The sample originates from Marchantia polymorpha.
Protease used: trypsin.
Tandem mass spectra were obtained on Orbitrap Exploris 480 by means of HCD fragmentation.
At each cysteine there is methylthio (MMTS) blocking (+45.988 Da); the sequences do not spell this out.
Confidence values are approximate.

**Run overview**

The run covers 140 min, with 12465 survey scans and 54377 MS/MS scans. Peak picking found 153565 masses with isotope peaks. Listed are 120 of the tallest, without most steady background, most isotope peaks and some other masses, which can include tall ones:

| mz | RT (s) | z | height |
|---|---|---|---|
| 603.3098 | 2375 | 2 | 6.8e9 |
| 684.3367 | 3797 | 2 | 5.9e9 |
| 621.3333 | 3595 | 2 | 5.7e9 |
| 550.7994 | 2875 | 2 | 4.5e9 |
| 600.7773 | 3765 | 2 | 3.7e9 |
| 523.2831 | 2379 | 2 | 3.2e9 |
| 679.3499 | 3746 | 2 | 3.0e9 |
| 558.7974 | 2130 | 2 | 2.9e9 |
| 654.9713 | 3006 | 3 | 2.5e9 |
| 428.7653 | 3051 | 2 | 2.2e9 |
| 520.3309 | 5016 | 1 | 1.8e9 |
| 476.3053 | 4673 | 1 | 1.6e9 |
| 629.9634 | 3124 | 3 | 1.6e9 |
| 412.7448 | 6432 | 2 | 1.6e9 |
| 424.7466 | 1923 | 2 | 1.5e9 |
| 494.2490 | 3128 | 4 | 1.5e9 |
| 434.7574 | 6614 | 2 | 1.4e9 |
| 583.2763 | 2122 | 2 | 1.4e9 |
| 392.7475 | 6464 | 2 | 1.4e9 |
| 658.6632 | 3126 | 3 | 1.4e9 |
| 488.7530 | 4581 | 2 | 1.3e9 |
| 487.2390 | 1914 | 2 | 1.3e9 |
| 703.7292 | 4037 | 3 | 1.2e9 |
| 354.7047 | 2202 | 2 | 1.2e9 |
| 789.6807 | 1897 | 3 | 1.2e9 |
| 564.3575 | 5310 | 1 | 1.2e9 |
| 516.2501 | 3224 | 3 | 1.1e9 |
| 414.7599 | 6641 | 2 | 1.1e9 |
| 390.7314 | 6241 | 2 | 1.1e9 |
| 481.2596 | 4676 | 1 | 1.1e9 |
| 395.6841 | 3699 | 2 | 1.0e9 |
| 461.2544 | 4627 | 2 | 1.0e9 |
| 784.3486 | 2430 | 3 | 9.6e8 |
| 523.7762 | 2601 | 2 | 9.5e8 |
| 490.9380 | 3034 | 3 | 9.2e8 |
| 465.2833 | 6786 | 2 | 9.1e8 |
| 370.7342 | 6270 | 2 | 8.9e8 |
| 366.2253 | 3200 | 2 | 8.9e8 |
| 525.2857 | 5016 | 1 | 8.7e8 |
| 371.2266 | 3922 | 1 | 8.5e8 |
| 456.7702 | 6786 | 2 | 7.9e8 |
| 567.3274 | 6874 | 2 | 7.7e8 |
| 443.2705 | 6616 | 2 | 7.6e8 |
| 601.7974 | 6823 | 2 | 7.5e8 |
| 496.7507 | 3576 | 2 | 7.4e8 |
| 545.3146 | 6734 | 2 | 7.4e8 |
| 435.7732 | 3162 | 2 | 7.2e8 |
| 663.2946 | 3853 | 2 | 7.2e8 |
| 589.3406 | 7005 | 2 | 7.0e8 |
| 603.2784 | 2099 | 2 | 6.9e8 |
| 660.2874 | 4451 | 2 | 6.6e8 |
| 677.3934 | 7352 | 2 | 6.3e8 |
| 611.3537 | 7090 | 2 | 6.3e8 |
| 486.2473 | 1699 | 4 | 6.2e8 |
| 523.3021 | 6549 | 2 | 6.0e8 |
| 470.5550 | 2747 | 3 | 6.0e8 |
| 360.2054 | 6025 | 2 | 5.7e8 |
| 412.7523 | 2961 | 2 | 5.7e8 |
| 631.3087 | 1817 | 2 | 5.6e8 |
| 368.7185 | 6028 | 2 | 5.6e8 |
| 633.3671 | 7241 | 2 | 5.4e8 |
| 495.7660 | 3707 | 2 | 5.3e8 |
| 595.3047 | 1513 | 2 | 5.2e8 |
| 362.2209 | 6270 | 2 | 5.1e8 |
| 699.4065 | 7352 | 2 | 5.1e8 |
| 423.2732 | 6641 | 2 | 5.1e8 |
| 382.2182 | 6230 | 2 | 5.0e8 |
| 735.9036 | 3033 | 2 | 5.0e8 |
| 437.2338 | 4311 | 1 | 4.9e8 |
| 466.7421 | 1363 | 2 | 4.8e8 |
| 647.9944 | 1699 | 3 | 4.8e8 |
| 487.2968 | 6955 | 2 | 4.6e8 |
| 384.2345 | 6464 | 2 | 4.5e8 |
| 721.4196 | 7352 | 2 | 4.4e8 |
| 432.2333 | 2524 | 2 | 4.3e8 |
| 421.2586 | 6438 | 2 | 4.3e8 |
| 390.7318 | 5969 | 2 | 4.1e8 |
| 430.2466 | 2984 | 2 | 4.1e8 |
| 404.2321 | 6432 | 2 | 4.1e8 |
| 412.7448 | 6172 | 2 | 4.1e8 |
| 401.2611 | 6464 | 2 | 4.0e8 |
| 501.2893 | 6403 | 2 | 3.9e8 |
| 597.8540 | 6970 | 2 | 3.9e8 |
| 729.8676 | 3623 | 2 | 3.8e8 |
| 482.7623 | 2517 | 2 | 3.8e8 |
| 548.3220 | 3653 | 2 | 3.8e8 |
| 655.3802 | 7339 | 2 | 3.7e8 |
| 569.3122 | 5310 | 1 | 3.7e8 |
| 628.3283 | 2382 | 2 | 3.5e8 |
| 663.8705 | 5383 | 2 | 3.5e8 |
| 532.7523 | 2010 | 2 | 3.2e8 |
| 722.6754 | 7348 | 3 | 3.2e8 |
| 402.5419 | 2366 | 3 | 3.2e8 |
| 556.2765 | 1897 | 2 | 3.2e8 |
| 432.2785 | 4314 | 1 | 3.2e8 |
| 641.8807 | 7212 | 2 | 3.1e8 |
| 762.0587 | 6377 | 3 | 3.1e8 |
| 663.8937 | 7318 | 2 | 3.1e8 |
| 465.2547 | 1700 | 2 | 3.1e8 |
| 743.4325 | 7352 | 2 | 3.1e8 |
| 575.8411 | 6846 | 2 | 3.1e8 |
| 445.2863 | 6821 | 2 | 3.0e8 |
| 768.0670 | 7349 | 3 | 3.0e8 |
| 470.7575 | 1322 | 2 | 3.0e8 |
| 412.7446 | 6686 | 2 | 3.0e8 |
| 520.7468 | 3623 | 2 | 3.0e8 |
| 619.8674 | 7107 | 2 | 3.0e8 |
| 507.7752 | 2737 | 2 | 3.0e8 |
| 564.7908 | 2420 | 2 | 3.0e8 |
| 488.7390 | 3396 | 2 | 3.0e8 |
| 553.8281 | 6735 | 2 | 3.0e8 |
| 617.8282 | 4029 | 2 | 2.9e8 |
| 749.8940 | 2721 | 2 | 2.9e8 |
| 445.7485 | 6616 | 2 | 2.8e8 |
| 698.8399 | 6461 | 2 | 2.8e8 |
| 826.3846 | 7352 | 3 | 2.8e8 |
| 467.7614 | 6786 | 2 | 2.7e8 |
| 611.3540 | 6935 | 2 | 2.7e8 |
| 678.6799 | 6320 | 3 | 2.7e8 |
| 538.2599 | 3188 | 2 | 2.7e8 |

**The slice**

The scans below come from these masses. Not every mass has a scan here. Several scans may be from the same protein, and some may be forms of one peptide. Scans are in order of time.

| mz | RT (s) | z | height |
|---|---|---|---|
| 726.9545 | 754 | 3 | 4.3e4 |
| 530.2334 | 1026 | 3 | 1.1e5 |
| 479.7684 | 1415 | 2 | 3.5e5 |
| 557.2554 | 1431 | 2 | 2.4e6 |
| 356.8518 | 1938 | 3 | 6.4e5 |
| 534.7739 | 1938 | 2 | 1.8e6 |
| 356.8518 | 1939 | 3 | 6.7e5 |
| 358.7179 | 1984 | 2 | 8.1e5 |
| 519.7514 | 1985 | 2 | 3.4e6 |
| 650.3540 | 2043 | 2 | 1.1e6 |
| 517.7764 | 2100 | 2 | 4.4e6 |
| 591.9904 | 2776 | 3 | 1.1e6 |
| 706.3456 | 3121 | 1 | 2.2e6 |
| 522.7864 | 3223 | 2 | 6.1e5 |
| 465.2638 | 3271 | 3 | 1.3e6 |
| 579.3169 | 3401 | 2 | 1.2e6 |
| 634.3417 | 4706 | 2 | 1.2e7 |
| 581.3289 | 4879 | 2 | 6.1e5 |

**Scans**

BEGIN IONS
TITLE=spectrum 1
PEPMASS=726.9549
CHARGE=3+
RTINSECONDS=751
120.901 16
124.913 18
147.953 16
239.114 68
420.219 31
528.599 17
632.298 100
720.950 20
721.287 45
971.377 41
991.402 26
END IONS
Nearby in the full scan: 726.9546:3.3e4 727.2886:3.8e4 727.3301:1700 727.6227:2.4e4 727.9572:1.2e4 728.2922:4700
Best hit: HTSTEQHDDHEDDPDSSAR
Reliability: 0.60
Fragment assignments:
mz,ion
239.114,b2
420.219,y4
632.298,y6
720.950,p-H2O^3
721.287,p-NH3^3
991.402,y9

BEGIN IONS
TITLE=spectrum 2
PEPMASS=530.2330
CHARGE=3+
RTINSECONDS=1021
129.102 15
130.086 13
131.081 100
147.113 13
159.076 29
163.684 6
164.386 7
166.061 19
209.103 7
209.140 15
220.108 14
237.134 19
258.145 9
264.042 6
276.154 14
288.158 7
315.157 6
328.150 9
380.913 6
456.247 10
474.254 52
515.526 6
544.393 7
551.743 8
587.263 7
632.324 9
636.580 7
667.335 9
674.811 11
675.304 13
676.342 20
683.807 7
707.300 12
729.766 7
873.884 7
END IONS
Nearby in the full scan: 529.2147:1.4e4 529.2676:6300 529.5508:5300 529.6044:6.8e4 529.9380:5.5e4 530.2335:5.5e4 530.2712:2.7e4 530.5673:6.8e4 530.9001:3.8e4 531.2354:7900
Best hit: SAQEAHDAM[+15.9949]SAPTEK
Reliability: 0.99
Fragment assignments:
mz,ion
129.102,y1-H2O
130.086,y1-NH3
131.081,a2
147.113,y1
159.076,b2
209.103,internal-AH
258.145,y2-H2O
276.154,y2
328.150,internal-PTE
456.247,y4-H2O
474.254,y4
551.743,y10^2
587.263,y11^2
632.324,y6
707.300,y13-NH3^2

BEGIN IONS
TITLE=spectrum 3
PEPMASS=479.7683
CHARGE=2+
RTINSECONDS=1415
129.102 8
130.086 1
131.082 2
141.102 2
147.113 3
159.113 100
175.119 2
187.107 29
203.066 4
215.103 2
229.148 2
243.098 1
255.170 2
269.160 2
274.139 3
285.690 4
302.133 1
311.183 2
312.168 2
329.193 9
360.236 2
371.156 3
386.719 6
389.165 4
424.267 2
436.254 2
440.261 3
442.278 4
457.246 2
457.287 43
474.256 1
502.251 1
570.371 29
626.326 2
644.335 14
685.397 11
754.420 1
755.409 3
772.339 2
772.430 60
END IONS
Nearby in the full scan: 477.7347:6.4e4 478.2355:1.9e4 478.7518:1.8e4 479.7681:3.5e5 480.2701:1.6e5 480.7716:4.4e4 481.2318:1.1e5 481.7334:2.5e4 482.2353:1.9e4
Best hit: SVSDLPGRK
Reliability: 0.99
Fragment assignments:
mz,ion
129.102,y1-H2O
130.086,y1-NH3
147.113,y1
159.113,a2
187.107,b2
203.066,internal-SD
229.148,y4^2
274.139,b3
285.690,y5^2
302.133,internal-VSD
311.183,internal-PGR
360.236,y3
371.156,b4-H2O
386.719,y7^2
389.165,b4
424.267,internal-LPGR
436.254,y8^2
440.261,y4-NH3
457.287,y4
474.256,a5
502.251,b5
570.371,y5
685.397,y6
754.420,y7-H2O
755.409,y7-NH3
772.430,y7

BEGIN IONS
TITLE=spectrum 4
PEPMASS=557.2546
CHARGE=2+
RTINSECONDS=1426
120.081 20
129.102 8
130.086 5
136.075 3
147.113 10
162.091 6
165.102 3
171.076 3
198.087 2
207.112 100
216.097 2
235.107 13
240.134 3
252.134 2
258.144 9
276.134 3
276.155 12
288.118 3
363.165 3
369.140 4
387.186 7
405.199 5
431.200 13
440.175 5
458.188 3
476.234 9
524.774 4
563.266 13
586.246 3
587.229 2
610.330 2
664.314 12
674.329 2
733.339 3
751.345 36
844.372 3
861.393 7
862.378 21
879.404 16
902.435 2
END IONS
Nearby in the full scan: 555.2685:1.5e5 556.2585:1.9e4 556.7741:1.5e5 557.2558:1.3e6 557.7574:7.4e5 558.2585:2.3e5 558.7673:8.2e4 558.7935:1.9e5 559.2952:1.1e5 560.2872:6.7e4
Best hit: SFQSTSAEEK
Reliability: 0.99
Fragment assignments:
mz,ion
120.081,F immonium
129.102,y1-H2O
130.086,y1-NH3
147.113,y1
198.087,internal-QS-H2O
207.112,a2
216.097,internal-QS
235.107,b2
258.144,y2-H2O
276.134,internal-FQ
276.155,y2
288.118,internal-SAE
363.165,b3
387.186,y3-H2O
405.199,y3
431.200,y8-H2O^2
476.234,y4
563.266,y5
664.314,y6
733.339,y7-H2O
751.345,y7
861.393,y8-H2O
862.378,y8-NH3
879.404,y8

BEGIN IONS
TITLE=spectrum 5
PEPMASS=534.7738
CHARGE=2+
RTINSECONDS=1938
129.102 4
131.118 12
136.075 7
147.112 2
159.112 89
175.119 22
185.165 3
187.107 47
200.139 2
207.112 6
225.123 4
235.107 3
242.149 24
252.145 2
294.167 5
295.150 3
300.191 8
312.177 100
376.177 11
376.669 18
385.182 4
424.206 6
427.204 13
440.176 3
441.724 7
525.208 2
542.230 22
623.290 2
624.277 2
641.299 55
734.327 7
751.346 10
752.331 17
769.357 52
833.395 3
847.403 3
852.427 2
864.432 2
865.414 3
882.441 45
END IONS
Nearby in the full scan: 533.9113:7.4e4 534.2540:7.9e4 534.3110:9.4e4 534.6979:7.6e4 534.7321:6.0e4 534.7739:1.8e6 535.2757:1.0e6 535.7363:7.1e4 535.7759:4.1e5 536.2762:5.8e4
Best hit: SVIQVDDHR
Reliability: 0.99
Fragment assignments:
mz,ion
159.112,a2
175.119,y1
187.107,b2
242.149,internal-IQ
294.167,y2-H2O
295.150,y2-NH3
300.191,b3
312.177,y2
376.177,y6-H2O^2
376.669,y6-NH3^2
385.182,y6^2
427.204,y3
441.724,y7^2
525.208,y4-NH3
542.230,y4
623.290,y5-H2O
624.277,y5-NH3
641.299,y5
751.346,y6-H2O
752.331,y6-NH3
769.357,y6
864.432,y7-H2O
865.414,y7-NH3
882.441,y7

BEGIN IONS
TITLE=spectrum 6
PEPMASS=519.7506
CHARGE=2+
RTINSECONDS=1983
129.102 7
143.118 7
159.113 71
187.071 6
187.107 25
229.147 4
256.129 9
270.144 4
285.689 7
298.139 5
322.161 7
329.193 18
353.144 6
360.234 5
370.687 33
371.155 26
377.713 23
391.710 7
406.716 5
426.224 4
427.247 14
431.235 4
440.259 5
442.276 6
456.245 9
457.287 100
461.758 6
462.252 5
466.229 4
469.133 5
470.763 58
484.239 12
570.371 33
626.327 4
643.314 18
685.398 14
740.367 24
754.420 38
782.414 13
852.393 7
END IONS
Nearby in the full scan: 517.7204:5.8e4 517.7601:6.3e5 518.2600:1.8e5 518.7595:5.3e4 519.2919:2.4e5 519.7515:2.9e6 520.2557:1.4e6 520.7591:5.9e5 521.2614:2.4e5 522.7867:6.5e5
Against scan 3, the neutral mass is about 79.96 Da heavier. The peaks in common include scan 3's b2, y3, y4, y4^2, y5, y5^2 and y6. Shifted by that mass: that scan's b4 to 469.133, y7 to 852.393.
Best hit: SVS[+79.9663]DLPGRK
Reliability: 0.99
Fragment assignments:
mz,ion
129.102,y1-H2O
159.113,a2
187.107,b2
229.147,y4^2
256.129,b3-H3PO4
285.689,y5^2
360.234,y3
371.155,b4-H3PO4
377.713,y7-H3PO4^2
427.247,y8-H3PO4^2
440.259,y4-NH3
457.287,y4
469.133,b4
470.763,p-H3PO4^2
484.239,b5-H3PO4
570.371,y5
685.398,y6
754.420,y7-H3PO4
852.393,y7

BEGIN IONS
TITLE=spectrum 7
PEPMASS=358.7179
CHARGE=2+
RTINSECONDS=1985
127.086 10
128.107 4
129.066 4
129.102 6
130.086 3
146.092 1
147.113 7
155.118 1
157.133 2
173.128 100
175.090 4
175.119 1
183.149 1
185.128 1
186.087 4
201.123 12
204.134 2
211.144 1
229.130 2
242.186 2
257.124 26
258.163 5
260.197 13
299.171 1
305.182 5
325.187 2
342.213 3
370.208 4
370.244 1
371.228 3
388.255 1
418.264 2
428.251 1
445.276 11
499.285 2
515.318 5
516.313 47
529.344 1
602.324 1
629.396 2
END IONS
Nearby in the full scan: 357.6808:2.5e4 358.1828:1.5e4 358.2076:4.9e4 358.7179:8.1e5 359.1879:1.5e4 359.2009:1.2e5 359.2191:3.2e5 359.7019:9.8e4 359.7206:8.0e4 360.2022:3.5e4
Best hit: SLAGQLK
Reliability: 0.98
Fragment assignments:
mz,ion
129.066,internal-AG
129.102,y1-H2O
130.086,y1-NH3
147.113,y1
157.133,internal-LA-CO
173.128,a2
185.128,internal-LA
186.087,internal-GQ
201.123,b2
242.186,y2-H2O
257.124,internal-AGQ
260.197,y2
299.171,internal-GQL
370.208,internal-LAGQ
370.244,y3-H2O
371.228,y3-NH3
388.255,y3
428.251,y4-NH3
445.276,y4
499.285,y5-NH3
516.313,y5
629.396,y6

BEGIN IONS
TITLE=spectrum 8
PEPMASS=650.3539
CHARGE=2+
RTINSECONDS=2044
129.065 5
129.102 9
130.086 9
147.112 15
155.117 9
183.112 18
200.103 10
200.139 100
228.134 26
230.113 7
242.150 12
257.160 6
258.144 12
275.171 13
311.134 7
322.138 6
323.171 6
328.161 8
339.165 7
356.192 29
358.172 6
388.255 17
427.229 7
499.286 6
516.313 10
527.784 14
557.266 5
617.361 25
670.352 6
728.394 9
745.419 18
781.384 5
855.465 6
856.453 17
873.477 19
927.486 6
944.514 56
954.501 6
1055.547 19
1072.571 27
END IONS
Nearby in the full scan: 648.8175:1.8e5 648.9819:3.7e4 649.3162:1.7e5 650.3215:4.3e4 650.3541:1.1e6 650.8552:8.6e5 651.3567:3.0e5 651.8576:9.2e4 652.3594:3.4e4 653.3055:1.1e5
Best hit: NLQAQQTQLQK
Reliability: 0.99
Fragment assignments:
mz,ion
129.102,y1-H2O
130.086,y1-NH3
147.112,y1
200.103,internal-QA
200.139,a2
228.134,b2
230.113,internal-QT
242.150,internal-LQ
257.160,y2-H2O
258.144,y2-NH3
275.171,y2
328.161,internal-QAQ
339.165,b3-NH3
356.192,b3
358.172,internal-QQT
388.255,y3
427.229,b4
499.286,y4-NH3
516.313,y4
527.784,y9-H2O^2
617.361,y5
728.394,y6-NH3
745.419,y6
855.465,y7-H2O
856.453,y7-NH3
873.477,y7
927.486,y8-NH3
944.514,y8
1055.547,y9-NH3
1072.571,y9

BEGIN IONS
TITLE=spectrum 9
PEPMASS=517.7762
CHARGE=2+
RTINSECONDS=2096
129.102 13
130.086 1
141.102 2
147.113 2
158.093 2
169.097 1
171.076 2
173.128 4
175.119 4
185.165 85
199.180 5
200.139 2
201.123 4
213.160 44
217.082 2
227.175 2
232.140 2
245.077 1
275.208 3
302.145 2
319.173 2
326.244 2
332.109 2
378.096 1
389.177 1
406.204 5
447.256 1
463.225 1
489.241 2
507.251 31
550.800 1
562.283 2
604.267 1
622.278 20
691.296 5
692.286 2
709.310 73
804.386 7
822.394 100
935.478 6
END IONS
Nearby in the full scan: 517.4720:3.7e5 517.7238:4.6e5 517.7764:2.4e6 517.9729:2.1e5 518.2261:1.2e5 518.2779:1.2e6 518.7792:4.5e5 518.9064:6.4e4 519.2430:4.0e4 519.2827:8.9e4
Best hit: VIISDTSSGR
Reliability: 0.99
Fragment assignments:
mz,ion
158.093,y1-NH3
173.128,internal-IS-CO
175.119,y1
185.165,a2
199.180,internal-II-CO
201.123,internal-IS
213.160,b2
217.082,internal-DT
227.175,internal-II
232.140,y2
302.145,y3-NH3
319.173,y3
326.244,b3
389.177,y4-NH3
406.204,y4
489.241,y5-H2O
507.251,y5
604.267,y6-H2O
622.278,y6
691.296,y7-H2O
692.286,y7-NH3
709.310,y7
804.386,y8-H2O
822.394,y8
935.478,y9

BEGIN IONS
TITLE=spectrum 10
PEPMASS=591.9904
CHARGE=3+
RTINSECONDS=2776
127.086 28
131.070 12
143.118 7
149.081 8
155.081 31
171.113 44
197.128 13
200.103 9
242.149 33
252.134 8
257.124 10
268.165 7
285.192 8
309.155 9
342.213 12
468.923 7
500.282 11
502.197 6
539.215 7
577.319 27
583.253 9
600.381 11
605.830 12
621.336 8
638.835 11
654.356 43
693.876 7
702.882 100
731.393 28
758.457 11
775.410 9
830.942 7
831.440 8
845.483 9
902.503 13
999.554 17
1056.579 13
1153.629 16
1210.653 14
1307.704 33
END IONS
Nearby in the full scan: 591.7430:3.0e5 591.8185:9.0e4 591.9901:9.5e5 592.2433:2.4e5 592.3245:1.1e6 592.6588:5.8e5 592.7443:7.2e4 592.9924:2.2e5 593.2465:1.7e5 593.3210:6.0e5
Best hit: LGAAGPPGPGPGSGTSLRPK
Reliability: 0.99
Fragment assignments:
mz,ion
127.086,internal-GP-CO
143.118,a2
155.081,internal-GP
171.113,b2
200.103,internal-GAA
242.149,b3
252.134,internal-GPP
257.124,internal-GAAG
309.155,internal-GPPG
342.213,y6-H2O^2
500.282,y10^2
577.319,y12^2
600.381,y5
605.830,y13^2
621.336,b8
654.356,y14^2
693.876,y15-H2O^2
702.882,y15^2
731.393,y16^2
758.457,y7
775.410,b10
830.942,y19^2
831.440,y19^2 13C
845.483,y8
902.503,y9
999.554,y10
1056.579,y11
1153.629,y12
1210.653,y13
1307.704,y14

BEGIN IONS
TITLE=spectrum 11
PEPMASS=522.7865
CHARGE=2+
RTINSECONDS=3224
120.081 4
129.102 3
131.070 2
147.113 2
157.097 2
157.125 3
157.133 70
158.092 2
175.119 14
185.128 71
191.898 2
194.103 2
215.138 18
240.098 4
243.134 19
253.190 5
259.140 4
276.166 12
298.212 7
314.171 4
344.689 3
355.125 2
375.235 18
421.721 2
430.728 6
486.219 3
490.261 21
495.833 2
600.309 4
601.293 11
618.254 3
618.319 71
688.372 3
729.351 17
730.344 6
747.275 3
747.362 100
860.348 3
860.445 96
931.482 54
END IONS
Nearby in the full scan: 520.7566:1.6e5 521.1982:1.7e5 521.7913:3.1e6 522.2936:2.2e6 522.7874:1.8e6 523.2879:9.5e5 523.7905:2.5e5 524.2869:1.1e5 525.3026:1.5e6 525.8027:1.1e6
Best hit: LALEQDVTR
Reliability: 0.99
Fragment assignments:
mz,ion
157.133,a2
158.092,y1-NH3
175.119,y1
185.128,b2
215.138,internal-LE-CO
243.134,internal-LE
259.140,y2-NH3
276.166,y2
298.212,b3
314.171,internal-ALE
375.235,y3
421.721,y7-H2O^2
430.728,y7^2
486.219,internal-LEQD
490.261,y4
600.309,y5-H2O
601.293,y5-NH3
618.319,y5
729.351,y6-H2O
747.362,y6
860.445,y7
931.482,y8

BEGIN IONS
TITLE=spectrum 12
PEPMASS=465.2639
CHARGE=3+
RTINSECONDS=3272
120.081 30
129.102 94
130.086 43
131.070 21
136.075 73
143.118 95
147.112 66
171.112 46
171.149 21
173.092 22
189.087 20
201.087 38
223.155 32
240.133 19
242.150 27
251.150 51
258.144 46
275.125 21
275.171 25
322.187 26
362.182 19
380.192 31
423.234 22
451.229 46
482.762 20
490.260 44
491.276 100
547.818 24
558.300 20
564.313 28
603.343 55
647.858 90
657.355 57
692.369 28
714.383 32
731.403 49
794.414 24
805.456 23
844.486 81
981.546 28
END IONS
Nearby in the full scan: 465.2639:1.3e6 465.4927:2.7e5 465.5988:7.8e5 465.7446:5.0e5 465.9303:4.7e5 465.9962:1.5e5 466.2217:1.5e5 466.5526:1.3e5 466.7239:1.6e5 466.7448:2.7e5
Best hit: VAELHLQLSQQK
Reliability: 0.99
Fragment assignments:
mz,ion
129.102,y1-H2O
130.086,y1-NH3
143.118,a2
147.112,y1
171.112,b2
173.092,internal-AE-CO
201.087,internal-AE
223.155,internal-LH-CO
242.150,internal-LQ
251.150,internal-LH
258.144,y2-NH3
275.171,y2
362.182,internal-ELH-H2O
380.192,internal-ELH
451.229,internal-AELH
482.762,y8-NH3^2
490.260,y4
491.276,y8^2
547.818,y9^2
603.343,y5
647.858,y11^2
714.383,y6-NH3
731.403,y6
844.486,y7
981.546,y8

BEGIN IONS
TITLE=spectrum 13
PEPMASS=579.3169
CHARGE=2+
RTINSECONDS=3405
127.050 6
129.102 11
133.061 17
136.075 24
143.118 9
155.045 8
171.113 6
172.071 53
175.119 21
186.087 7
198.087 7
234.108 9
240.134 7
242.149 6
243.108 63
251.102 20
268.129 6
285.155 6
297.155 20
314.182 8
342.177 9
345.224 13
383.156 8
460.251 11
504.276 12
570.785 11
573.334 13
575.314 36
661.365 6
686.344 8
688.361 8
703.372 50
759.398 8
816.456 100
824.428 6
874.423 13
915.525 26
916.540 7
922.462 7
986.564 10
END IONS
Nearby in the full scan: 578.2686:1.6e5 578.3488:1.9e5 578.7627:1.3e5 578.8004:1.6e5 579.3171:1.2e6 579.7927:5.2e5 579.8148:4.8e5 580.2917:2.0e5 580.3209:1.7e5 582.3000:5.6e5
Best hit: GNAVLQASLER
Reliability: 0.99
Fragment assignments:
mz,ion
143.118,internal-AV-CO
155.045,b2-NH3
171.113,internal-AV
172.071,b2
175.119,y1
186.087,internal-NA
242.149,internal-LQ
243.108,b3
285.155,internal-NAV
314.182,a4
342.177,b4
504.276,y4
575.314,y5
686.344,y6-NH3
703.372,y6
816.456,y7
915.525,y8
986.564,y9

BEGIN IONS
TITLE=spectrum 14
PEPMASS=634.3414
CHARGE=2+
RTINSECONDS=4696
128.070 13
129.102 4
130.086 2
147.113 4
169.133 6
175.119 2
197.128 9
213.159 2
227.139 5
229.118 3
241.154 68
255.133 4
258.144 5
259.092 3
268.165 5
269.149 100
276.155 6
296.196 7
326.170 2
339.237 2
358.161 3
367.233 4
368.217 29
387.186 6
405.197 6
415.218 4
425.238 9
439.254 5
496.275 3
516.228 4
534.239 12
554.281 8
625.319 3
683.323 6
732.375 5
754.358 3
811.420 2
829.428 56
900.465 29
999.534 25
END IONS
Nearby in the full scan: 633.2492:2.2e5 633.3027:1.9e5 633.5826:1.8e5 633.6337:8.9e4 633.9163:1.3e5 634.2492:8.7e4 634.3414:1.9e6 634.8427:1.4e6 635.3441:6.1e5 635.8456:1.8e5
Best hit: unassigned

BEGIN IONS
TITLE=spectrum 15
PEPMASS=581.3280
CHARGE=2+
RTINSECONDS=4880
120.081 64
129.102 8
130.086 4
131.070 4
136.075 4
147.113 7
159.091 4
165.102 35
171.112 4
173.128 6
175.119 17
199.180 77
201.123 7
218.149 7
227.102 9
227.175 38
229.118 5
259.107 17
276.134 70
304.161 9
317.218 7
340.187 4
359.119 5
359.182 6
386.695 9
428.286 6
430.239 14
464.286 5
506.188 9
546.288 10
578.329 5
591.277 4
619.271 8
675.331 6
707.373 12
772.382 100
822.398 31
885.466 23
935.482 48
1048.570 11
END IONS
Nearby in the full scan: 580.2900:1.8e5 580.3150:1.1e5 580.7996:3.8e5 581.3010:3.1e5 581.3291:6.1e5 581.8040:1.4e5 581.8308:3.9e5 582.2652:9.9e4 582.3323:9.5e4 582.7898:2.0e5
Best hit: none found

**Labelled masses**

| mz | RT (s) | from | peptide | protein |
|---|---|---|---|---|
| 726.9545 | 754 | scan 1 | HTSTEQHDDHEDDPDSSAR (uncertain) | Protein ENHANCED DISEASE RESISTANCE 2 C-terminal domain-containing protein (A0A176WSA6), if the peptide is right |
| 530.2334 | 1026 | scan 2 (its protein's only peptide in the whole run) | SAQEAHDAM[+15.9949]SAPTEK | Fatty acid hydroxylase domain-containing protein (A0A176W624) (rests on one peptide) |
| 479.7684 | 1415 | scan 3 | SVSDLPGRK | Protein ENHANCED DISEASE RESISTANCE 2 C-terminal domain-containing protein (A0A176WSA6) |
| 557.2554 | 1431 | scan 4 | SFQSTSAEEK | Protein ENHANCED DISEASE RESISTANCE 2 C-terminal domain-containing protein (A0A176WSA6) |
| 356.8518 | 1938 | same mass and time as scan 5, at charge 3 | SVIQVDDHR | Mitochondrial carnitine/acylcarnitine carrier-like protein (A0AAF6C0K1) |
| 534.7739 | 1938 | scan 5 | SVIQVDDHR | Mitochondrial carnitine/acylcarnitine carrier-like protein (A0AAF6C0K1) |
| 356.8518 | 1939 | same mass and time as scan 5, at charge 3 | SVIQVDDHR | Mitochondrial carnitine/acylcarnitine carrier-like protein (A0AAF6C0K1) |
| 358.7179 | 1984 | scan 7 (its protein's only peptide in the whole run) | SLAGQLK | O-fucosyltransferase family protein (A0A176VY78) (rests on one peptide) |
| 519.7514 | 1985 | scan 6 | SVS[+79.9663]DLPGRK | Protein ENHANCED DISEASE RESISTANCE 2 C-terminal domain-containing protein (A0A176WSA6) |
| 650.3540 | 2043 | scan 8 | NLQAQQTQLQK | Rho-GAP domain-containing protein (A0A176WE20) |
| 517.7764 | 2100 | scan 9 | VIISDTSSGR | Protein ENHANCED DISEASE RESISTANCE 2 C-terminal domain-containing protein (A0A176WSA6) |
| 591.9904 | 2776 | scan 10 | LGAAGPPGPGPGSGTSLRPK | Rho-GAP domain-containing protein (A0A176WE20) |
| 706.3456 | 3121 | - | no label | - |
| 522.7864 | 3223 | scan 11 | LALEQDVTR | Rho-GAP domain-containing protein (A0A176WE20) |
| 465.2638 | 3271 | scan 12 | VAELHLQLSQQK | Rho-GAP domain-containing protein (A0A176WE20) |
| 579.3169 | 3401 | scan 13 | GNAVLQASLER | Rho-GAP domain-containing protein (A0A176WE20) |
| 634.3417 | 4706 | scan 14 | no label | - |
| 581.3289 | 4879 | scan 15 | no label | - |

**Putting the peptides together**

- Scans 3, 4, 6 and 9: 3 peptides of Protein ENHANCED DISEASE RESISTANCE 2 C-terminal domain-containing protein (AXG93_2189s1250, A0A176WSA6). These scans cover residues 210-219 and 230-248 of its 625 residues. Scan 1 may belong here too.
- Scans 8, 10, 11, 12 and 13: 5 peptides of Rho-GAP domain-containing protein (AXG93_4510s1030, A0A176WE20). These scans cover residues 490-509, 566-576, 586-594, 651-662 and 681-691 of its 909 residues.